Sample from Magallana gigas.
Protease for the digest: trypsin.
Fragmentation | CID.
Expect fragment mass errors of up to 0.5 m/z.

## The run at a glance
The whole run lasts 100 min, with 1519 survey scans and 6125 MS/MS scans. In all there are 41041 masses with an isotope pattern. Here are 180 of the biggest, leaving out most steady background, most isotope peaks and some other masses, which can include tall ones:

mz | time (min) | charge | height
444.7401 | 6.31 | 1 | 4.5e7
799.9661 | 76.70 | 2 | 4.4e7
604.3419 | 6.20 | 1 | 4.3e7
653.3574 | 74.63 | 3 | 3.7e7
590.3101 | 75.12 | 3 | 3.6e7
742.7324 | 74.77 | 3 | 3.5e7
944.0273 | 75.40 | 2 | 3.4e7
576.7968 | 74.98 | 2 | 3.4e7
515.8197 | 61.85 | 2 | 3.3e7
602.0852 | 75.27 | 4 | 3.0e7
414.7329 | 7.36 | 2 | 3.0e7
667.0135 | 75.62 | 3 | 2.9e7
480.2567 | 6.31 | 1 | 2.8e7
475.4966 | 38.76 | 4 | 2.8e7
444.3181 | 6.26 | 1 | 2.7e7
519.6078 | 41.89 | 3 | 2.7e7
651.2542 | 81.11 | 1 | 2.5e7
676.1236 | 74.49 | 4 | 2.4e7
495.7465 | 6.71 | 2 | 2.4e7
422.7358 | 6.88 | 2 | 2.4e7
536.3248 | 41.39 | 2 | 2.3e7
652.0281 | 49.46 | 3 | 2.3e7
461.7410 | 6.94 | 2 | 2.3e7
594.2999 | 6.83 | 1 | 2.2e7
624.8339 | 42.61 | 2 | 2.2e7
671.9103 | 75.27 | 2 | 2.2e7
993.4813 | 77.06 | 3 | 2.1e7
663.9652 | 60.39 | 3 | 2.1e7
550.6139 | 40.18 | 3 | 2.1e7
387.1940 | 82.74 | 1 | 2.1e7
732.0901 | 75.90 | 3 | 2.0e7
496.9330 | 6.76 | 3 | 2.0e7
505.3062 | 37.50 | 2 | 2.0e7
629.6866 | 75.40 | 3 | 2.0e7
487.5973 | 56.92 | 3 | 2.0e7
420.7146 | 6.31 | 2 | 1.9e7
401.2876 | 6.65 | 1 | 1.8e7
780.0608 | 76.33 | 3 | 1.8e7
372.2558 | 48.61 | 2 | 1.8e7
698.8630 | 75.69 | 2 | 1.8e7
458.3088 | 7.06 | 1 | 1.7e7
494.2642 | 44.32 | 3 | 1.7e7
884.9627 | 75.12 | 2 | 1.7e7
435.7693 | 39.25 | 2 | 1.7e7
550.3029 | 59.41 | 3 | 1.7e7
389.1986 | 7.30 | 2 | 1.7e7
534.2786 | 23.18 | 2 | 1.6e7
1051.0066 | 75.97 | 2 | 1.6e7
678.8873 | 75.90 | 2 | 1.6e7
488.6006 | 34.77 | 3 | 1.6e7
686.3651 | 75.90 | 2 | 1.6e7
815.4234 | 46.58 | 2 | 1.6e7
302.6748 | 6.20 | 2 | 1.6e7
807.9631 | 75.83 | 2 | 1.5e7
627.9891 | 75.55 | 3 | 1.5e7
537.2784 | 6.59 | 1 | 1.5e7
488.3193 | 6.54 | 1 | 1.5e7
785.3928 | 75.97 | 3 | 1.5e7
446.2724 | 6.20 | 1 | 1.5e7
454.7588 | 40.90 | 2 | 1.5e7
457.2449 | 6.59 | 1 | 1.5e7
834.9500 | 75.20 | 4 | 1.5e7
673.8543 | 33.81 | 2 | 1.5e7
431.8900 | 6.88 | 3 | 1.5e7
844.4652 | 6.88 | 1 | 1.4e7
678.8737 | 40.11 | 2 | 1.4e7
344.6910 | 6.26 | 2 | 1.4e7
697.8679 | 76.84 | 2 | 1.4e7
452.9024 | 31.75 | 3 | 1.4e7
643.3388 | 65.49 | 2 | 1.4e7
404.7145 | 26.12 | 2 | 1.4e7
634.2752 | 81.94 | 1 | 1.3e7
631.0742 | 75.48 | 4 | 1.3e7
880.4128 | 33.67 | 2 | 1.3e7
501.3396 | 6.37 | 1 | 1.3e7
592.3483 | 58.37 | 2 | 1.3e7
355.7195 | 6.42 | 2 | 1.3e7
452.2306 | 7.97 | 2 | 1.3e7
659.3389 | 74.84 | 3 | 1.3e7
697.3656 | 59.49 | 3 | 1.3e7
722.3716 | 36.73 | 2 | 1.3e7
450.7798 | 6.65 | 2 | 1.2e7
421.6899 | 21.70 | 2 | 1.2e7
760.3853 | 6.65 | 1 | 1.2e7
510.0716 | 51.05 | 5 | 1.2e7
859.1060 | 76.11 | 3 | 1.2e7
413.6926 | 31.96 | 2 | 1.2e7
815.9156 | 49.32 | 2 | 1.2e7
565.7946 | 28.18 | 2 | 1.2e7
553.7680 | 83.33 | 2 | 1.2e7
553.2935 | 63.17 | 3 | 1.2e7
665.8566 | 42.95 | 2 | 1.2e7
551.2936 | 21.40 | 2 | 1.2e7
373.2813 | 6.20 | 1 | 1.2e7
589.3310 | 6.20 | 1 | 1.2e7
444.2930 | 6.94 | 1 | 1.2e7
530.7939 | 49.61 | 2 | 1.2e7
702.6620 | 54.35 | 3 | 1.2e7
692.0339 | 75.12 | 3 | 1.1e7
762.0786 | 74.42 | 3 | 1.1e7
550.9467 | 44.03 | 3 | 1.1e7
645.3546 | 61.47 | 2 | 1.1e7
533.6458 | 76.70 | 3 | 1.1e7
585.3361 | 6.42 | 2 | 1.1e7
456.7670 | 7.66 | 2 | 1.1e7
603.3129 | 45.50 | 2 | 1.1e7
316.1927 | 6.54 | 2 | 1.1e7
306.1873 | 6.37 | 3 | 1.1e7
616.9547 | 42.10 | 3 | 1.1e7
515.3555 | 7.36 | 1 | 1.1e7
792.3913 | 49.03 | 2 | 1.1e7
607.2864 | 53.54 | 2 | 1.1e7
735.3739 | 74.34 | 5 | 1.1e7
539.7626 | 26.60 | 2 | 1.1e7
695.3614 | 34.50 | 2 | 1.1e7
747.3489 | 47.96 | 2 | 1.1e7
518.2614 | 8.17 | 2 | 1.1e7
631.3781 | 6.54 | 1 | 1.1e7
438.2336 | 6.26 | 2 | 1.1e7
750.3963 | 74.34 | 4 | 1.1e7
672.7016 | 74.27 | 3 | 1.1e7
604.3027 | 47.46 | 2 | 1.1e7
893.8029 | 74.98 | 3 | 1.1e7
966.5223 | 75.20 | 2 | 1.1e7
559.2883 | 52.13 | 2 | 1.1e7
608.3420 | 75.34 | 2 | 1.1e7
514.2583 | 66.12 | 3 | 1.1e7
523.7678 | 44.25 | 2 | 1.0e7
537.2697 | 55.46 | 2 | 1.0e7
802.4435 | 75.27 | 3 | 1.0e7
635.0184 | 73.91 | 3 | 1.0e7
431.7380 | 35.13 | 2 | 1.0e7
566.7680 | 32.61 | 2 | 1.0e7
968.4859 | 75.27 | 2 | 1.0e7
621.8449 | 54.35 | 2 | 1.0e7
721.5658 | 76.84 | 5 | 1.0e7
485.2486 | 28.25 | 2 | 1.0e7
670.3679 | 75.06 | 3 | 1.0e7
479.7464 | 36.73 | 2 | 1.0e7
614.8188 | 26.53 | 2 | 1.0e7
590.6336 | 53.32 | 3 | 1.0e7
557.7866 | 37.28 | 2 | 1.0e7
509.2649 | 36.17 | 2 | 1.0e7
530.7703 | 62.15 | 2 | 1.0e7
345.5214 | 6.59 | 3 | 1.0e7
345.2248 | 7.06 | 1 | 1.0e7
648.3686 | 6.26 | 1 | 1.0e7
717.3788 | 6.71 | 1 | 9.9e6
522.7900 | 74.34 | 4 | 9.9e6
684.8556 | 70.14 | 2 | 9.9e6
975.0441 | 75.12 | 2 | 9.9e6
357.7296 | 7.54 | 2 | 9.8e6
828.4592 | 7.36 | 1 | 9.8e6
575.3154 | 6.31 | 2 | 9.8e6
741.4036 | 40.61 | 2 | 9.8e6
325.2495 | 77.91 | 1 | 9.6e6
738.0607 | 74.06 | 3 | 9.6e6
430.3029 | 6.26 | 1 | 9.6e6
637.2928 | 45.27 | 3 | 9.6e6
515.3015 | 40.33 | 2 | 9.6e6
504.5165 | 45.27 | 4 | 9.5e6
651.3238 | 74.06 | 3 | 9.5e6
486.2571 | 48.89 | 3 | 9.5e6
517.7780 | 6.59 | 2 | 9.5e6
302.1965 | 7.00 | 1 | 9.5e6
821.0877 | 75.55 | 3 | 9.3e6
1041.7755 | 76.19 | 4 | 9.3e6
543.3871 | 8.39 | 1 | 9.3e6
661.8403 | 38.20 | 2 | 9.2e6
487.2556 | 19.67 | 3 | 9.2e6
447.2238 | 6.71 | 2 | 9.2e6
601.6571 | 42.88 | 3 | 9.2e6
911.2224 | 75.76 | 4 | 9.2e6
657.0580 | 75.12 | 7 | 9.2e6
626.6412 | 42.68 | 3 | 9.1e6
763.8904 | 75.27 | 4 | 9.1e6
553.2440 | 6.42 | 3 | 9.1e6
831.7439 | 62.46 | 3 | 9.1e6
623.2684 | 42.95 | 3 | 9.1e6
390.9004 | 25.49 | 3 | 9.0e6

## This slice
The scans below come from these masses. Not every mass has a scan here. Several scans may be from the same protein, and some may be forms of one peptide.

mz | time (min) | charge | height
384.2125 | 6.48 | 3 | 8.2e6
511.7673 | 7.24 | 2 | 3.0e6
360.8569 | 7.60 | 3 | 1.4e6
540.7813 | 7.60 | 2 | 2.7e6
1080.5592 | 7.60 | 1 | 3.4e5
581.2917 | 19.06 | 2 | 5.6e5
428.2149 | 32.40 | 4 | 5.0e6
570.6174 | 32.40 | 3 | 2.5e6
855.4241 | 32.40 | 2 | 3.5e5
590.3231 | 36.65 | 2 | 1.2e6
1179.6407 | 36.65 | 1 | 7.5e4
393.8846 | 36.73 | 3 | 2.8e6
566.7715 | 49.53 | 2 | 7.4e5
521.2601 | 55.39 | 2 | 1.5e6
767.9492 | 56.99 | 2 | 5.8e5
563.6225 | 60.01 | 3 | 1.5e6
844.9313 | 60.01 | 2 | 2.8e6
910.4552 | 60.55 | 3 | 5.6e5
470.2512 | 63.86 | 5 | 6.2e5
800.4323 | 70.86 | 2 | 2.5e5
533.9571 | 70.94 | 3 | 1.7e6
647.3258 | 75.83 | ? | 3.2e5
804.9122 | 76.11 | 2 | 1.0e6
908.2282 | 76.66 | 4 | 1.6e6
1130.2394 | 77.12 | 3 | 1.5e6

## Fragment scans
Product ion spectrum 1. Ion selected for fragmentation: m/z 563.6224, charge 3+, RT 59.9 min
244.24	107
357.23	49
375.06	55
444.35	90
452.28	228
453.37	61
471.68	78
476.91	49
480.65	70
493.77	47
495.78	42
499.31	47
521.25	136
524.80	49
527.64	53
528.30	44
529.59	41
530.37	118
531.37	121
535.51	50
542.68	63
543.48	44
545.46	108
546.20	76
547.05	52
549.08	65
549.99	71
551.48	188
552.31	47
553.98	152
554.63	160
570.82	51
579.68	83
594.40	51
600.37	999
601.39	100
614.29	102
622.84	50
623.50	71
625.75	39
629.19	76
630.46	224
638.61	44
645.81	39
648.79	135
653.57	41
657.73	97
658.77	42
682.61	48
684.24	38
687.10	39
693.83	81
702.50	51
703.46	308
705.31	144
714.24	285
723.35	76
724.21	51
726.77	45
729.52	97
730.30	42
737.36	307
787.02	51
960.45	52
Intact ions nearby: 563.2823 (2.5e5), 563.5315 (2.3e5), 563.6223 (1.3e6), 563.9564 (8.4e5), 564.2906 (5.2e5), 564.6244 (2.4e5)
Possible sequences: {"NTSSSPEWAVVSSLPK": 0.99}
Fragment matches:
244.24	107	y2+
357.23	49	y3+
375.06	55	unassigned
444.35	90	y4+
452.28	228	unassigned
453.37	61	unassigned
471.68	78	unassigned
476.91	49	unassigned
480.65	70	unassigned
493.77	47	unassigned
495.78	42	unassigned
499.31	47	unassigned
521.25	136	b10-H2O++
524.80	49	unassigned
527.64	53	unassigned
528.30	44	unassigned
529.59	41	unassigned
530.37	118	b10++
531.37	121	y5+
535.51	50	unassigned
542.68	63	unassigned
543.48	44	unassigned
545.46	108	unassigned
546.20	76	unassigned
547.05	52	unassigned
549.08	65	unassigned
549.99	71	unassigned
551.48	188	unassigned
552.31	47	unassigned
553.98	152	unassigned
554.63	160	unassigned
570.82	51	unassigned
579.68	83	b11++
594.40	51	unassigned
600.37	999	unassigned
601.39	100	unassigned
614.29	102	b12-H2O++
622.84	50	unassigned
623.50	71	b12++
625.75	39	unassigned
629.19	76	unassigned
630.46	224	y6+
638.61	44	unassigned
645.81	39	unassigned
648.79	135	unassigned
653.57	41	unassigned
657.73	97	unassigned
658.77	42	unassigned
682.61	48	unassigned
684.24	38	unassigned
687.10	39	unassigned
693.83	81	y13++
702.50	51	unassigned
703.46	308	b7+
705.31	144	unassigned
714.24	285	unassigned
723.35	76	unassigned
724.21	51	unassigned
726.77	45	unassigned
729.52	97	y7+
730.30	42	unassigned
737.36	307	y14++
787.02	51	unassigned
960.45	52	b9+

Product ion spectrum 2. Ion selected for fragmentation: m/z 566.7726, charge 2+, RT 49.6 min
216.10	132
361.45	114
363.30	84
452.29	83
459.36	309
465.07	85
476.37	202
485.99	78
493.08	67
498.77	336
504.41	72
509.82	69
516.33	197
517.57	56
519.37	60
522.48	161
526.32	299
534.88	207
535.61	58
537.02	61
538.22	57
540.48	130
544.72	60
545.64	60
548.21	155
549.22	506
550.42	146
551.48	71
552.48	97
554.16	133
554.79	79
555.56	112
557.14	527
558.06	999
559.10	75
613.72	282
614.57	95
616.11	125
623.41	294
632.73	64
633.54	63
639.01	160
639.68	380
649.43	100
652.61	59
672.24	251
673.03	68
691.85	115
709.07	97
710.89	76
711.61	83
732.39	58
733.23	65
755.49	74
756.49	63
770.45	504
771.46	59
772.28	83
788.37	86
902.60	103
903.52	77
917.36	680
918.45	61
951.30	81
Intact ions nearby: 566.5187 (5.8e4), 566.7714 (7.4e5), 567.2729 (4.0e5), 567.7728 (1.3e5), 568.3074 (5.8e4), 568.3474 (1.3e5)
Possible sequences: {"TNM(ox)FFDTIK": 0.99}
Fragment matches:
216.10	132	b2+
361.45	114	unassigned
363.30	84	b3+
452.29	83	unassigned
459.36	309	y7++
465.07	85	unassigned
476.37	202	y4+
485.99	78	unassigned
493.08	67	unassigned
498.77	336	unassigned
504.41	72	unassigned
509.82	69	unassigned
516.33	197	y8++
517.57	56	unassigned
519.37	60	unassigned
522.48	161	unassigned
526.32	299	unassigned
534.88	207	unassigned
535.61	58	unassigned
537.02	61	unassigned
538.22	57	unassigned
540.48	130	unassigned
544.72	60	unassigned
545.64	60	unassigned
548.21	155	unassigned
549.22	506	unassigned
550.42	146	unassigned
551.48	71	unassigned
552.48	97	unassigned
554.16	133	unassigned
554.79	79	unassigned
555.56	112	unassigned
557.14	527	unassigned
558.06	999	parent-H2O++
559.10	75	unassigned
613.72	282	unassigned
614.57	95	unassigned
616.11	125	unassigned
623.41	294	y5+
632.73	64	unassigned
633.54	63	unassigned
639.01	160	unassigned
639.68	380	unassigned
649.43	100	unassigned
652.61	59	unassigned
672.24	251	unassigned
673.03	68	unassigned
691.85	115	unassigned
709.07	97	unassigned
710.89	76	unassigned
711.61	83	unassigned
732.39	58	unassigned
733.23	65	unassigned
755.49	74	unassigned
756.49	63	unassigned
770.45	504	y6+
771.46	59	y6+ M+1
772.28	83	b6+
788.37	86	unassigned
902.60	103	unassigned
903.52	77	unassigned
917.36	680	y7+
918.45	61	y7+ M+1
951.30	81	unassigned

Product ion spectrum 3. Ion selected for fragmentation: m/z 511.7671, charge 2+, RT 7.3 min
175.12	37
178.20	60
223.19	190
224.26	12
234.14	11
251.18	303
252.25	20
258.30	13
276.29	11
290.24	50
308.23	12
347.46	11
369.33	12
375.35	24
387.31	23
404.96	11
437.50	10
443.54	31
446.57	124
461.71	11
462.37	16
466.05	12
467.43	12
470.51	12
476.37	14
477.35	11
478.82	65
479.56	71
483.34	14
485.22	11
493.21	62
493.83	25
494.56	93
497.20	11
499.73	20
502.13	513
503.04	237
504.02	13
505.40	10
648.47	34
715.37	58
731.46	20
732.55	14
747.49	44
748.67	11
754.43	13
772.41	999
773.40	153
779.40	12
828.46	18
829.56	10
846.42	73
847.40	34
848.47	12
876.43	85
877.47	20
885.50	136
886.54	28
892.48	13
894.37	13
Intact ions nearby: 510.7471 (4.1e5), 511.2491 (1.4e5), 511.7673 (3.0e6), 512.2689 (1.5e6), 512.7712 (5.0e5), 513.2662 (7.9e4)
Possible sequences: {"HIGPNEVEK": 0.99}
Fragment matches:
175.12	37	unassigned
178.20	60	unassigned
223.19	190	a2+
224.26	12	unassigned
234.14	11	unassigned
251.18	303	b2+
252.25	20	unassigned
258.30	13	unassigned
276.29	11	unassigned
290.24	50	b3-H2O+
308.23	12	unassigned
347.46	11	unassigned
369.33	12	unassigned
375.35	24	y3+
387.31	23	b4-H2O+
404.96	11	unassigned
437.50	10	unassigned
443.54	31	unassigned
446.57	124	unassigned
461.71	11	unassigned
462.37	16	unassigned
466.05	12	unassigned
467.43	12	unassigned
470.51	12	unassigned
476.37	14	unassigned
477.35	11	unassigned
478.82	65	unassigned
479.56	71	unassigned
483.34	14	unassigned
485.22	11	unassigned
493.21	62	unassigned
493.83	25	unassigned
494.56	93	unassigned
497.20	11	unassigned
499.73	20	unassigned
502.13	513	unassigned
503.04	237	unassigned
504.02	13	unassigned
505.40	10	unassigned
648.47	34	b6+
715.37	58	y6+
731.46	20	unassigned
732.55	14	unassigned
747.49	44	b7+
748.67	11	b7+ M+1
754.43	13	unassigned
772.41	999	y7+
773.40	153	y7+ M+1
779.40	12	unassigned
828.46	18	unassigned
829.56	10	unassigned
846.42	73	unassigned
847.40	34	unassigned
848.47	12	unassigned
876.43	85	b8+
877.47	20	b8+ M+1
885.50	136	y8+
886.54	28	y8+ M+1
892.48	13	unassigned
894.37	13	unassigned

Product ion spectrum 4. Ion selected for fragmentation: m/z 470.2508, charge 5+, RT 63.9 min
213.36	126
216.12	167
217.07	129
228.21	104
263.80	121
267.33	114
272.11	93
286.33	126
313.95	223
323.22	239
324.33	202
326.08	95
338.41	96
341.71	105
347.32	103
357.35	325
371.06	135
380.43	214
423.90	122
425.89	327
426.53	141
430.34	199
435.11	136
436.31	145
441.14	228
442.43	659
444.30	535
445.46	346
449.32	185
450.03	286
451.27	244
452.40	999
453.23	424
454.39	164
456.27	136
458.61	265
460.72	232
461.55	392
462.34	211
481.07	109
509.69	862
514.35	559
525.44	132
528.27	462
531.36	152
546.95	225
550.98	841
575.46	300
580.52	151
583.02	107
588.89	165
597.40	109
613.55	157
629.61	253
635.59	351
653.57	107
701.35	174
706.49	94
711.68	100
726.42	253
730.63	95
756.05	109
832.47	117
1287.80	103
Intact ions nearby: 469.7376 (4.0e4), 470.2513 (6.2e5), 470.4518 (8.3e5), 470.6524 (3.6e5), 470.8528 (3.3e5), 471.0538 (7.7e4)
Possible sequences: not identified

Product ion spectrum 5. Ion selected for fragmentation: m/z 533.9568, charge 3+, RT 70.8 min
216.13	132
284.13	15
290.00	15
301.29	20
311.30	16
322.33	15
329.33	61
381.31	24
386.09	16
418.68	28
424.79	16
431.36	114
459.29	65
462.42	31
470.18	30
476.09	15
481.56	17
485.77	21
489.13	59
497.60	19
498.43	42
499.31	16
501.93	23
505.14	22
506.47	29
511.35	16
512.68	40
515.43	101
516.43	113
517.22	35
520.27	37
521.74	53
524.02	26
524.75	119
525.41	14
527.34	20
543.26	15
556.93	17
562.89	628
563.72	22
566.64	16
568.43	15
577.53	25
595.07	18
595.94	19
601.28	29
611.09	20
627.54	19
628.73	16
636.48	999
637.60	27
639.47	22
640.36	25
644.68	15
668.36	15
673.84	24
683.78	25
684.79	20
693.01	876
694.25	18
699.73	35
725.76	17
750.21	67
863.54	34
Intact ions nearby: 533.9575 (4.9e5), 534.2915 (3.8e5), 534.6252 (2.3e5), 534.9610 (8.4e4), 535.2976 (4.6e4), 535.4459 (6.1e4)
Possible sequences: {"TNIFFDTIKFTPR": 0.99}
Fragment matches:
216.13	132	b2+
284.13	15	unassigned
290.00	15	unassigned
301.29	20	a3+
311.30	16	unassigned
322.33	15	unassigned
329.33	61	b3+
381.31	24	y6++
386.09	16	unassigned
418.68	28	unassigned
424.79	16	unassigned
431.36	114	unassigned
459.29	65	b4-NH3+
462.42	31	unassigned
470.18	30	unassigned
476.09	15	unassigned
481.56	17	unassigned
485.77	21	unassigned
489.13	59	unassigned
497.60	19	unassigned
498.43	42	unassigned
499.31	16	unassigned
501.93	23	unassigned
505.14	22	unassigned
506.47	29	unassigned
511.35	16	unassigned
512.68	40	unassigned
515.43	101	unassigned
516.43	113	unassigned
517.22	35	unassigned
520.27	37	y4+
521.74	53	unassigned
524.02	26	unassigned
524.75	119	unassigned
525.41	14	unassigned
527.34	20	unassigned
543.26	15	unassigned
556.93	17	unassigned
562.89	628	y9++
563.72	22	unassigned
566.64	16	unassigned
568.43	15	unassigned
577.53	25	unassigned
595.07	18	unassigned
595.94	19	unassigned
601.28	29	unassigned
611.09	20	unassigned
627.54	19	unassigned
628.73	16	unassigned
636.48	999	y10++
637.60	27	unassigned
639.47	22	unassigned
640.36	25	unassigned
644.68	15	unassigned
668.36	15	unassigned
673.84	24	unassigned
683.78	25	unassigned
684.79	20	unassigned
693.01	876	y11++
694.25	18	unassigned
699.73	35	unassigned
725.76	17	unassigned
750.21	67	y12++
863.54	34	unassigned

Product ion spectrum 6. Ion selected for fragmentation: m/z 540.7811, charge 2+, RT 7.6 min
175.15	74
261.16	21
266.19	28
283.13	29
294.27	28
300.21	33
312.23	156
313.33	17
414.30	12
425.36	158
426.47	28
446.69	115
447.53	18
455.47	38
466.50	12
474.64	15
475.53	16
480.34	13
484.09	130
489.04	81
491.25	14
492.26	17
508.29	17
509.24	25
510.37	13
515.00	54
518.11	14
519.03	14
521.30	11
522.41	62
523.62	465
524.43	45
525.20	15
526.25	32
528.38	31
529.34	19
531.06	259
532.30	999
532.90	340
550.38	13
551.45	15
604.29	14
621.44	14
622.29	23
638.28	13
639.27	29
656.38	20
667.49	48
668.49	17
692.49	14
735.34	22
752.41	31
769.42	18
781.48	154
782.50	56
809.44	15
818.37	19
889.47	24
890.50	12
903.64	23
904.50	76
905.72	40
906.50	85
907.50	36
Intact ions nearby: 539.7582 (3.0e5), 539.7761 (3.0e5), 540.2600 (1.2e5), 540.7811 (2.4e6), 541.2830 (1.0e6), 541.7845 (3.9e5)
Possible sequences: {"NGQNEIIHR": 0.99}
Fragment matches:
175.15	74	y1+
261.16	21	unassigned
266.19	28	unassigned
283.13	29	b3-NH3+
294.27	28	y2-H2O+
300.21	33	b3+
312.23	156	y2+
313.33	17	unassigned
414.30	12	unassigned
425.36	158	y3+
426.47	28	y3+ M+1
446.69	115	unassigned
447.53	18	unassigned
455.47	38	y7++
466.50	12	unassigned
474.64	15	unassigned
475.53	16	unassigned
480.34	13	unassigned
484.09	130	y8++
489.04	81	unassigned
491.25	14	unassigned
492.26	17	unassigned
508.29	17	unassigned
509.24	25	unassigned
510.37	13	unassigned
515.00	54	unassigned
518.11	14	unassigned
519.03	14	unassigned
521.30	11	unassigned
522.41	62	unassigned
523.62	465	unassigned
524.43	45	unassigned
525.20	15	unassigned
526.25	32	b5-NH3+
528.38	31	unassigned
529.34	19	unassigned
531.06	259	unassigned
532.30	999	unassigned
532.90	340	unassigned
550.38	13	unassigned
551.45	15	unassigned
604.29	14	unassigned
621.44	14	unassigned
622.29	23	unassigned
638.28	13	unassigned
639.27	29	b6-NH3+
656.38	20	unassigned
667.49	48	y5+
668.49	17	y5+ M+1
692.49	14	unassigned
735.34	22	unassigned
752.41	31	b7-NH3+
769.42	18	unassigned
781.48	154	y6+
782.50	56	y6+ M+1
809.44	15	unassigned
818.37	19	unassigned
889.47	24	b8-NH3+
890.50	12	b8-NH3+ M+1
903.64	23	unassigned
904.50	76	unassigned
905.72	40	unassigned
906.50	85	b8+
907.50	36	b8+ M+1

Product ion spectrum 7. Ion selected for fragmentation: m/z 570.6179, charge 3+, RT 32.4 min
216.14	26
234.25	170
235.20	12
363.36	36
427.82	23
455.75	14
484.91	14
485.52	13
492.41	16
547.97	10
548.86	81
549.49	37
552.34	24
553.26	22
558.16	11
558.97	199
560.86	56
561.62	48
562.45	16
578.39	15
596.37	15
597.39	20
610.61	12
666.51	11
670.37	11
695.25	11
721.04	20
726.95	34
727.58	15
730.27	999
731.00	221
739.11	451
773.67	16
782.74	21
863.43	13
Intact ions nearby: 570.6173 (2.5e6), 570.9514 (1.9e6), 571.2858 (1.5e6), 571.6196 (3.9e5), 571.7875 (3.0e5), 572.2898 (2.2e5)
Possible sequences: {"QEIKDIEEGRYDSK": 0.99}
Fragment matches:
216.14	26	y2-H2O+
234.25	170	y2+
235.20	12	unassigned
363.36	36	y6++
427.82	23	y7++
455.75	14	unassigned
484.91	14	unassigned
485.52	13	unassigned
492.41	16	unassigned
547.97	10	unassigned
548.86	81	y9++
549.49	37	unassigned
552.34	24	unassigned
553.26	22	unassigned
558.16	11	unassigned
558.97	199	unassigned
560.86	56	unassigned
561.62	48	unassigned
562.45	16	unassigned
578.39	15	unassigned
596.37	15	unassigned
597.39	20	unassigned
610.61	12	unassigned
666.51	11	unassigned
670.37	11	unassigned
695.25	11	unassigned
721.04	20	unassigned
726.95	34	y12++
727.58	15	unassigned
730.27	999	b12-H2O++
731.00	221	unassigned
739.11	451	b12++
773.67	16	unassigned
782.74	21	unassigned
863.43	13	unassigned

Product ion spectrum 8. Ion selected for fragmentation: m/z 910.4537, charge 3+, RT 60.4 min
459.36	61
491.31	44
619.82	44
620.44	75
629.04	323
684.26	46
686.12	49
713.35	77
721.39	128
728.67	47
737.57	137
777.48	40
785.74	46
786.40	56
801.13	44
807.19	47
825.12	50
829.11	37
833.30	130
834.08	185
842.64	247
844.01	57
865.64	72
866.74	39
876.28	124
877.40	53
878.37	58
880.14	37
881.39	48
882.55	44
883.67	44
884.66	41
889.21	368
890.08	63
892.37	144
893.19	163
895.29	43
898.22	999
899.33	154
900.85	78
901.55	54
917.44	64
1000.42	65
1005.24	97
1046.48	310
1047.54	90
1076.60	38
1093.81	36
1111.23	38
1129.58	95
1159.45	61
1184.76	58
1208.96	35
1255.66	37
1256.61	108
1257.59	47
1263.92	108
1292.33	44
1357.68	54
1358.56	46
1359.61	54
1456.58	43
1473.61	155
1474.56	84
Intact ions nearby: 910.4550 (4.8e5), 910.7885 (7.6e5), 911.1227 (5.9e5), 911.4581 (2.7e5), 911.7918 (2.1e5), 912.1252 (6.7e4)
Possible sequences: {"SILQTKDTLEDDNPLEPVTEESAGK": 0.99}
Fragment matches:
459.36	61	unassigned
491.31	44	y5+
619.82	44	unassigned
620.44	75	unassigned
629.04	323	y12++
684.26	46	unassigned
686.12	49	unassigned
713.35	77	unassigned
721.39	128	y7+
728.67	47	unassigned
737.57	137	b13++
777.48	40	unassigned
785.74	46	unassigned
786.40	56	b7+
801.13	44	y15++
807.19	47	unassigned
825.12	50	unassigned
829.11	37	unassigned
833.30	130	b15-H2O++
834.08	185	unassigned
842.64	247	b15++
844.01	57	unassigned
865.64	72	y16++
866.74	39	unassigned
876.28	124	unassigned
877.40	53	unassigned
878.37	58	unassigned
880.14	37	unassigned
881.39	48	unassigned
882.55	44	unassigned
883.67	44	unassigned
884.66	41	unassigned
889.21	368	unassigned
890.08	63	unassigned
892.37	144	unassigned
893.19	163	unassigned
895.29	43	unassigned
898.22	999	b16-H2O++
899.33	154	unassigned
900.85	78	unassigned
901.55	54	unassigned
917.44	64	y9+
1000.42	65	b9+
1005.24	97	b18++
1046.48	310	y10+
1047.54	90	y10+ M+1
1076.60	38	unassigned
1093.81	36	unassigned
1111.23	38	unassigned
1129.58	95	b10+
1159.45	61	y11+
1184.76	58	b21++
1208.96	35	unassigned
1255.66	37	unassigned
1256.61	108	y12+
1257.59	47	y12+ M+1
1263.92	108	b23++
1292.33	44	b24++
1357.68	54	unassigned
1358.56	46	unassigned
1359.61	54	b12+
1456.58	43	unassigned
1473.61	155	b13+
1474.56	84	b13+ M+1

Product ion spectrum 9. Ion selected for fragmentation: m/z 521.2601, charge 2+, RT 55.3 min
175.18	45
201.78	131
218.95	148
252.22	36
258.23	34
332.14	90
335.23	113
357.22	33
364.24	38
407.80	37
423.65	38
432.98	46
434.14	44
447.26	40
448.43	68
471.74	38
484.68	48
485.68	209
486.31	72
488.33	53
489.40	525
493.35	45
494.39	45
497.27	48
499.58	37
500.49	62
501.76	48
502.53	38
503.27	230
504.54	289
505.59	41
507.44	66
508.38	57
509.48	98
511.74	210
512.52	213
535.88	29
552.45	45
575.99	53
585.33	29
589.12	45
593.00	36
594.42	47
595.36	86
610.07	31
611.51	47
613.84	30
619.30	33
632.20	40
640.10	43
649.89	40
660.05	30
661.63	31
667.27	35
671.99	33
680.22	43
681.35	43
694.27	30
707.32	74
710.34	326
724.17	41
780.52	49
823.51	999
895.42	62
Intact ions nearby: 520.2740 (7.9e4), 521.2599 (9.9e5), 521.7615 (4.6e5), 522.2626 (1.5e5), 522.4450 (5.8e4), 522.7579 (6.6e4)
Possible sequences: {"AM(ox)LDFIGMK": 0.99}
Fragment matches:
175.18	45	unassigned
201.78	131	unassigned
218.95	148	b2+
252.22	36	unassigned
258.23	34	unassigned
332.14	90	b3+
335.23	113	y3+
357.22	33	unassigned
364.24	38	unassigned
407.80	37	unassigned
423.65	38	unassigned
432.98	46	unassigned
434.14	44	unassigned
447.26	40	b4+
448.43	68	unassigned
471.74	38	unassigned
484.68	48	unassigned
485.68	209	y8++
486.31	72	unassigned
488.33	53	unassigned
489.40	525	unassigned
493.35	45	unassigned
494.39	45	unassigned
497.27	48	unassigned
499.58	37	unassigned
500.49	62	unassigned
501.76	48	unassigned
502.53	38	unassigned
503.27	230	unassigned
504.54	289	unassigned
505.59	41	unassigned
507.44	66	unassigned
508.38	57	unassigned
509.48	98	unassigned
511.74	210	unassigned
512.52	213	parent-H2O++
535.88	29	unassigned
552.45	45	unassigned
575.99	53	unassigned
585.33	29	unassigned
589.12	45	unassigned
593.00	36	unassigned
594.42	47	b5+
595.36	86	y5+
610.07	31	unassigned
611.51	47	unassigned
613.84	30	unassigned
619.30	33	unassigned
632.20	40	unassigned
640.10	43	unassigned
649.89	40	unassigned
660.05	30	unassigned
661.63	31	unassigned
667.27	35	unassigned
671.99	33	unassigned
680.22	43	unassigned
681.35	43	unassigned
694.27	30	unassigned
707.32	74	b6+
710.34	326	y6+
724.17	41	unassigned
780.52	49	unassigned
823.51	999	y7+
895.42	62	b8+

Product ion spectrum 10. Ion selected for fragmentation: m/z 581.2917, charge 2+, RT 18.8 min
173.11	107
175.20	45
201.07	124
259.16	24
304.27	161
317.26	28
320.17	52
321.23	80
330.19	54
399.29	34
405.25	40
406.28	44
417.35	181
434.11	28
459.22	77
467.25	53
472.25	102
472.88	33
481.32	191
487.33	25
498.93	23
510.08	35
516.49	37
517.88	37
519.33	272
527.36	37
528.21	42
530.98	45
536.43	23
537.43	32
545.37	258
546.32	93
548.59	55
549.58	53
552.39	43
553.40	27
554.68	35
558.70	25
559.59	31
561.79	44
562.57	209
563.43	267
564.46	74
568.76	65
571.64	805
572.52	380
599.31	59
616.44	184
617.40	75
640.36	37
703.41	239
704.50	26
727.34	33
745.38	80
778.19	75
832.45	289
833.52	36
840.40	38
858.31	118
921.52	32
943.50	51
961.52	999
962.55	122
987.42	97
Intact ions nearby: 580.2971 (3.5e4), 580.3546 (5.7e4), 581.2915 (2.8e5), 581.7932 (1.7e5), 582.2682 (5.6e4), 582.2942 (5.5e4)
Possible sequences: {"TVEESAQIER": 0.99}
Fragment matches:
173.11	107	a2+
175.20	45	y1+
201.07	124	b2+
259.16	24	unassigned
304.27	161	y2+
317.26	28	unassigned
320.17	52	unassigned
321.23	80	unassigned
330.19	54	b3+
399.29	34	y3-H2O+
405.25	40	unassigned
406.28	44	unassigned
417.35	181	y3+
434.11	28	unassigned
459.22	77	b4+
467.25	53	unassigned
472.25	102	y8-H2O++
472.88	33	unassigned
481.32	191	y8++
487.33	25	unassigned
498.93	23	unassigned
510.08	35	unassigned
516.49	37	unassigned
517.88	37	unassigned
519.33	272	unassigned
527.36	37	y4-H2O+
528.21	42	unassigned
530.98	45	unassigned
536.43	23	unassigned
537.43	32	unassigned
545.37	258	y4+
546.32	93	b5+
548.59	55	unassigned
549.58	53	unassigned
552.39	43	unassigned
553.40	27	unassigned
554.68	35	unassigned
558.70	25	unassigned
559.59	31	unassigned
561.79	44	unassigned
562.57	209	unassigned
563.43	267	unassigned
564.46	74	unassigned
568.76	65	unassigned
571.64	805	unassigned
572.52	380	unassigned
599.31	59	unassigned
616.44	184	y5+
617.40	75	unassigned
640.36	37	unassigned
703.41	239	y6+
704.50	26	y6+ M+1
727.34	33	b7-H2O+
745.38	80	b7+
778.19	75	unassigned
832.45	289	y7+
833.52	36	y7+ M+1
840.40	38	b8-H2O+
858.31	118	unassigned
921.52	32	unassigned
943.50	51	y8-H2O+
961.52	999	y8+
962.55	122	y8+ M+1
987.42	97	b9+

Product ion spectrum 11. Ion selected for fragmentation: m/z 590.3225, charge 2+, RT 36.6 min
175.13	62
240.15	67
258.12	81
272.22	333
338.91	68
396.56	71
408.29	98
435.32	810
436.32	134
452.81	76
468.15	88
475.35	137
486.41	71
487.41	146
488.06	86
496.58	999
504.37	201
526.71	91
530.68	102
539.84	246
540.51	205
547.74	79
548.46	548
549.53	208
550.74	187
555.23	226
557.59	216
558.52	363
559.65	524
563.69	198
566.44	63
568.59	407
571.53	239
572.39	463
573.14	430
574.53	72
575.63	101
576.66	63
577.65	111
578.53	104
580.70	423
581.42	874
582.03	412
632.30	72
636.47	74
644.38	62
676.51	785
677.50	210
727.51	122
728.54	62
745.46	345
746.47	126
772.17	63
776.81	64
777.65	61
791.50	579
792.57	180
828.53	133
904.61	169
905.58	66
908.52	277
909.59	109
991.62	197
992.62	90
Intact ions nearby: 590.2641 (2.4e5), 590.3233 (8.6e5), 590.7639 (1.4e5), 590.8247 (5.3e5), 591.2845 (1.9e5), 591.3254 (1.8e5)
Possible sequences: {"TSSLDKLYPR": 0.99}
Fragment matches:
175.13	62	y1+
240.15	67	unassigned
258.12	81	b3-H2O+
272.22	333	y2+
338.91	68	y5++
396.56	71	y6++
408.29	98	unassigned
435.32	810	y3+
436.32	134	y3+ M+1
452.81	76	y7++
468.15	88	unassigned
475.35	137	unassigned
486.41	71	b5-H2O+
487.41	146	unassigned
488.06	86	unassigned
496.58	999	y8++
504.37	201	b5+
526.71	91	unassigned
530.68	102	unassigned
539.84	246	y9++
540.51	205	unassigned
547.74	79	unassigned
548.46	548	y4+
549.53	208	y4+ M+1
550.74	187	unassigned
555.23	226	unassigned
557.59	216	unassigned
558.52	363	unassigned
559.65	524	unassigned
563.69	198	unassigned
566.44	63	unassigned
568.59	407	unassigned
571.53	239	unassigned
572.39	463	unassigned
573.14	430	unassigned
574.53	72	unassigned
575.63	101	unassigned
576.66	63	unassigned
577.65	111	unassigned
578.53	104	unassigned
580.70	423	unassigned
581.42	874	parent-H2O++
582.03	412	unassigned
632.30	72	b6+
636.47	74	unassigned
644.38	62	unassigned
676.51	785	y5+
677.50	210	y5+ M+1
727.51	122	b7-H2O+
728.54	62	unassigned
745.46	345	b7+
746.47	126	b7+ M+1
772.17	63	unassigned
776.81	64	unassigned
777.65	61	unassigned
791.50	579	y6+
792.57	180	y6+ M+1
828.53	133	unassigned
904.61	169	y7+
905.58	66	y7+ M+1
908.52	277	b8+
909.59	109	b8+ M+1
991.62	197	y8+
992.62	90	y8+ M+1

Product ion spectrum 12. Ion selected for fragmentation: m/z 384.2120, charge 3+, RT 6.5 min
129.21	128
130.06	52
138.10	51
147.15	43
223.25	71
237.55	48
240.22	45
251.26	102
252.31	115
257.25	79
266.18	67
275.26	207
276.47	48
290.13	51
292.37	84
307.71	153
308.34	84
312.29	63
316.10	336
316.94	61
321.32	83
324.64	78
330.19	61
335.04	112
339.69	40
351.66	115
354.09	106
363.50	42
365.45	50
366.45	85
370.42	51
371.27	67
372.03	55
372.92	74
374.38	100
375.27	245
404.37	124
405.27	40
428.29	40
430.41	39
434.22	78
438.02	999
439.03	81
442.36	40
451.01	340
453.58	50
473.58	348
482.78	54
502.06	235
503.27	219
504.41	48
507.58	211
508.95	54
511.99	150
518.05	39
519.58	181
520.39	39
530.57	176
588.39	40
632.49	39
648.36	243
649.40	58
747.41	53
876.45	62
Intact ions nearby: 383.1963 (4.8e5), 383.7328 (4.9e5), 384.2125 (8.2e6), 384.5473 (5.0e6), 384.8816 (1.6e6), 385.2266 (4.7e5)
Against scan 3, this peptide measures about 128.09 Da heavier. Recurring here: scan 3's b2+, b6+, b7+ and b8+.
Possible sequences: {"HIGPNEVEKK": 0.99}
Fragment matches:
129.21	128	y1-H2O+
130.06	52	unassigned
138.10	51	unassigned
147.15	43	y1+
223.25	71	a2+
237.55	48	unassigned
240.22	45	unassigned
251.26	102	b2+
252.31	115	y4++
257.25	79	y2-H2O+
266.18	67	unassigned
275.26	207	y2+
276.47	48	unassigned
290.13	51	unassigned
292.37	84	unassigned
307.71	153	y5-H2O++
308.34	84	b3+
312.29	63	unassigned
316.10	336	unassigned
316.94	61	unassigned
321.32	83	unassigned
324.64	78	unassigned
330.19	61	unassigned
335.04	112	unassigned
339.69	40	unassigned
351.66	115	unassigned
354.09	106	unassigned
363.50	42	unassigned
365.45	50	unassigned
366.45	85	unassigned
370.42	51	unassigned
371.27	67	unassigned
372.03	55	unassigned
372.92	74	unassigned
374.38	100	unassigned
375.27	245	unassigned
404.37	124	y3+
405.27	40	unassigned
428.29	40	unassigned
430.41	39	unassigned
434.22	78	unassigned
438.02	999	unassigned
439.03	81	unassigned
442.36	40	unassigned
451.01	340	y8++
453.58	50	unassigned
473.58	348	unassigned
482.78	54	unassigned
502.06	235	unassigned
503.27	219	unassigned
504.41	48	unassigned
507.58	211	y9++
508.95	54	unassigned
511.99	150	unassigned
518.05	39	unassigned
519.58	181	b5+
520.39	39	b5+ M+1
530.57	176	unassigned
588.39	40	unassigned
632.49	39	y5+
648.36	243	b6+
649.40	58	b6+ M+1
747.41	53	b7+
876.45	62	b8+

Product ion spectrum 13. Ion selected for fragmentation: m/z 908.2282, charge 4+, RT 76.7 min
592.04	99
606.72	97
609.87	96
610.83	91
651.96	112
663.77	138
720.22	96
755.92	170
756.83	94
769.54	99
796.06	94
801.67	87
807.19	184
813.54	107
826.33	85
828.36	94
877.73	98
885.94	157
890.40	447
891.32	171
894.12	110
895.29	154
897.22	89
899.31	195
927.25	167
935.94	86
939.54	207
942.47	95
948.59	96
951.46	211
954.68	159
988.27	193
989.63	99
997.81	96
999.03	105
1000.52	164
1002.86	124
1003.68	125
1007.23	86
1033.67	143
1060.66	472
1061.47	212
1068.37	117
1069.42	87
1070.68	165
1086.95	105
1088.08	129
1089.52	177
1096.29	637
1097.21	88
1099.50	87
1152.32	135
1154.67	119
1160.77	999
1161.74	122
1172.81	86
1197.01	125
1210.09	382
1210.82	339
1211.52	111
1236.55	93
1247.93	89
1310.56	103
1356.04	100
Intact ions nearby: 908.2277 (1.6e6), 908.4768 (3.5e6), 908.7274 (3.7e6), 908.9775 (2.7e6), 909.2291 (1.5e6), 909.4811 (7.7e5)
Possible sequences: {"LKTNLNEIGDIVEADQDDLDFLKNFLNNPALK": 0.90}
Fragment matches:
592.04	99	unassigned
606.72	97	unassigned
609.87	96	unassigned
610.83	91	unassigned
651.96	112	unassigned
663.77	138	unassigned
720.22	96	unassigned
755.92	170	b14++
756.83	94	unassigned
769.54	99	y7+
796.06	94	unassigned
801.67	87	unassigned
807.19	184	unassigned
813.54	107	b7+ or b15++
826.33	85	unassigned
828.36	94	unassigned
877.73	98	b16++
885.94	157	unassigned
890.40	447	unassigned
891.32	171	unassigned
894.12	110	unassigned
895.29	154	unassigned
897.22	89	unassigned
899.31	195	unassigned
927.25	167	unassigned
935.94	86	unassigned
939.54	207	unassigned
942.47	95	unassigned
948.59	96	unassigned
951.46	211	unassigned
954.68	159	unassigned
988.27	193	unassigned
989.63	99	unassigned
997.81	96	unassigned
999.03	105	unassigned
1000.52	164	unassigned
1002.86	124	unassigned
1003.68	125	unassigned
1007.23	86	unassigned
1033.67	143	unassigned
1060.66	472	y18++
1061.47	212	unassigned
1068.37	117	unassigned
1069.42	87	unassigned
1070.68	165	unassigned
1086.95	105	unassigned
1088.08	129	unassigned
1089.52	177	unassigned
1096.29	637	y19++
1097.21	88	unassigned
1099.50	87	unassigned
1152.32	135	unassigned
1154.67	119	unassigned
1160.77	999	y20++
1161.74	122	unassigned
1172.81	86	unassigned
1197.01	125	unassigned
1210.09	382	y21++
1210.82	339	unassigned
1211.52	111	b11+
1236.55	93	b22++
1247.93	89	unassigned
1310.56	103	unassigned
1356.04	100	unassigned

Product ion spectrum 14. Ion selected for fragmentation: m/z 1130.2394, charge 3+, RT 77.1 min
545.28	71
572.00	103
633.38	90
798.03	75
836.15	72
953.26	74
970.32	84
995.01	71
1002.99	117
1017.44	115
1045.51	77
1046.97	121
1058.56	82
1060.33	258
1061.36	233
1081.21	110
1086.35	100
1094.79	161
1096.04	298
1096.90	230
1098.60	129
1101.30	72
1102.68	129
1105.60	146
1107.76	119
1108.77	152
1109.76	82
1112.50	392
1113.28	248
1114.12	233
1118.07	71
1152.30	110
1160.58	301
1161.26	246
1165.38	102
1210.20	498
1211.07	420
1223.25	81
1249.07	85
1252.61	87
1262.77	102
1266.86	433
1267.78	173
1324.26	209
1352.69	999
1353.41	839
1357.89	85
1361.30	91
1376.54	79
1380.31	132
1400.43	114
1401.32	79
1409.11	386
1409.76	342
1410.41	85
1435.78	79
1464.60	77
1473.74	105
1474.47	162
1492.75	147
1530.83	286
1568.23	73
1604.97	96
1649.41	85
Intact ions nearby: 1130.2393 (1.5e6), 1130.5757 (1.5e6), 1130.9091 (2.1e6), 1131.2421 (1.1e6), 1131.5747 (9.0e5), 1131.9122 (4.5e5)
Against scan 13, this peptide measures about 241.19 Da lighter. Shared peaks include scan 13's y19++, y20++ and y21++. Shifted by that mass: scan 13's b11+ to 970.32 (b9+ here).
Possible sequences: {"TNLNEIGDIVEADQDDLDFLKNFLNNPALK": 0.90}
Fragment matches:
545.28	71	unassigned
572.00	103	unassigned
633.38	90	unassigned
798.03	75	unassigned
836.15	72	unassigned
953.26	74	unassigned
970.32	84	b9+
995.01	71	unassigned
1002.99	117	y17++
1017.44	115	unassigned
1045.51	77	unassigned
1046.97	121	unassigned
1058.56	82	unassigned
1060.33	258	unassigned
1061.36	233	unassigned
1081.21	110	unassigned
1086.35	100	unassigned
1094.79	161	unassigned
1096.04	298	y19++
1096.90	230	unassigned
1098.60	129	unassigned
1101.30	72	unassigned
1102.68	129	unassigned
1105.60	146	unassigned
1107.76	119	unassigned
1108.77	152	unassigned
1109.76	82	unassigned
1112.50	392	unassigned
1113.28	248	unassigned
1114.12	233	unassigned
1118.07	71	unassigned
1152.30	110	unassigned
1160.58	301	y20++
1161.26	246	unassigned
1165.38	102	unassigned
1210.20	498	y21++
1211.07	420	unassigned
1223.25	81	unassigned
1249.07	85	unassigned
1252.61	87	b12-NH3+
1262.77	102	unassigned
1266.86	433	y22++
1267.78	173	unassigned
1324.26	209	y23++
1352.69	999	y24++
1353.41	839	unassigned
1357.89	85	unassigned
1361.30	91	unassigned
1376.54	79	unassigned
1380.31	132	unassigned
1400.43	114	y25-H2O++
1401.32	79	unassigned
1409.11	386	y25++
1409.76	342	unassigned
1410.41	85	unassigned
1435.78	79	unassigned
1464.60	77	y26-H2O++
1473.74	105	y26++
1474.47	162	unassigned
1492.75	147	unassigned
1530.83	286	y27++
1568.23	73	unassigned
1604.97	96	unassigned
1649.41	85	unassigned

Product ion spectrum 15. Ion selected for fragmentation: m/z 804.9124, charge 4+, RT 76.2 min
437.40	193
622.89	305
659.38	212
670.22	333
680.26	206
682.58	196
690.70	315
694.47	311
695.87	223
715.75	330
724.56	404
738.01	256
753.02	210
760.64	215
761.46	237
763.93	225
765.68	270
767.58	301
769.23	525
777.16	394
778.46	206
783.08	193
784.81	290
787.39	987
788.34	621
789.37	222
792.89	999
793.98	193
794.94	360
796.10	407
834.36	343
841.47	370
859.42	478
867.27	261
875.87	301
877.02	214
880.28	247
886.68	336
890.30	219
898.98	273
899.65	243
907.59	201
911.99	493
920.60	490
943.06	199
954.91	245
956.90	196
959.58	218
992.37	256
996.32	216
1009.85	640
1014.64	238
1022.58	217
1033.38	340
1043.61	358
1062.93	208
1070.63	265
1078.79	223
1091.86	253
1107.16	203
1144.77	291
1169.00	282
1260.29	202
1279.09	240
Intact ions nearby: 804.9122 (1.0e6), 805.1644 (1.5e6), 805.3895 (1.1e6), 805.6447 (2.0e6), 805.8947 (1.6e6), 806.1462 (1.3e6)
Possible sequences: unknown

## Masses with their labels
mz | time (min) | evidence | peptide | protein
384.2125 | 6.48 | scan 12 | HIGPNEVEKK | Glycine cleavage system P protein (A0A8W8JE63)
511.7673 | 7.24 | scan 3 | HIGPNEVEK | Glycine cleavage system P protein (A0A8W8JE63)
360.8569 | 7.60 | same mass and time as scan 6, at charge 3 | NGQNEIIHR | Glycine cleavage system P protein (A0A8W8JE63)
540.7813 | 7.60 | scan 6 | NGQNEIIHR | Glycine cleavage system P protein (A0A8W8JE63)
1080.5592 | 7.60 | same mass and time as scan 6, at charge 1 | NGQNEIIHR | Glycine cleavage system P protein (A0A8W8JE63)
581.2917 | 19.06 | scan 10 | TVEESAQIER | MAGUK p55 subfamily member 2 (K1R4J0)
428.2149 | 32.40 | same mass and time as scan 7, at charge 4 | QEIKDIEEGRYDSK | Glycine cleavage system P protein (A0A8W8JE63)
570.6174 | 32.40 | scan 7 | QEIKDIEEGRYDSK | Glycine cleavage system P protein (A0A8W8JE63)
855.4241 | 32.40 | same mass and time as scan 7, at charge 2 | QEIKDIEEGRYDSK | Glycine cleavage system P protein (A0A8W8JE63)
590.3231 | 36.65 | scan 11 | TSSLDKLYPR | Glycine cleavage system P protein (A0A8W8JE63)
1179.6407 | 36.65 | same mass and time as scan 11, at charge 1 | TSSLDKLYPR | Glycine cleavage system P protein (A0A8W8JE63)
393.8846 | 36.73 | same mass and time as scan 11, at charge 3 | TSSLDKLYPR | Glycine cleavage system P protein (A0A8W8JE63)
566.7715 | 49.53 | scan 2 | TNM(ox)FFDTIK | a variant or close relative of Glycine cleavage system P protein (A0A8W8JE63)
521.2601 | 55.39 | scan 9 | AM(ox)LDFIGMK | Glycine cleavage system P protein (A0A8W8JE63)
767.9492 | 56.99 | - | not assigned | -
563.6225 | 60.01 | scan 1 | NTSSSPEWAVVSSLPK | COX1
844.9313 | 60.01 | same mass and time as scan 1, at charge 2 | NTSSSPEWAVVSSLPK | COX1
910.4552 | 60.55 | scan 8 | SILQTKDTLEDDNPLEPVTEESAGK | MAGUK p55 subfamily member 2 (K1R4J0)
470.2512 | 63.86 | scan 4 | not assigned | -
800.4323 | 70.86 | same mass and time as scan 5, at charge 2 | TNIFFDTIKFTPR | Glycine cleavage system P protein (A0A8W8JE63)
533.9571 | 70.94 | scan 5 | TNIFFDTIKFTPR | Glycine cleavage system P protein (A0A8W8JE63)
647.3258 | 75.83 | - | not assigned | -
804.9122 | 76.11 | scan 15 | not assigned | -
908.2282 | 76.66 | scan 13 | LKTNLNEIGDIVEADQDDLDFLKNFLNNPALK | MAGUK p55 subfamily member 2 (K1R4J0)
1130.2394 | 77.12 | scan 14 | TNLNEIGDIVEADQDDLDFLKNFLNNPALK | MAGUK p55 subfamily member 2 (K1R4J0)

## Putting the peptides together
- Scans 2, 3, 5, 6, 7, 9, 11 and 12: 8 peptides of Glycine cleavage system P protein (A0A8W8JE63, Magallana gigas) or of its close relatives.
- Scans 8, 10, 13 and 14: 4 peptides of MAGUK p55 subfamily member 2 (CGI_10022462, K1R4J0, Magallana gigas). These scans cover residues 279-335 and 833-842 of its 884 residues.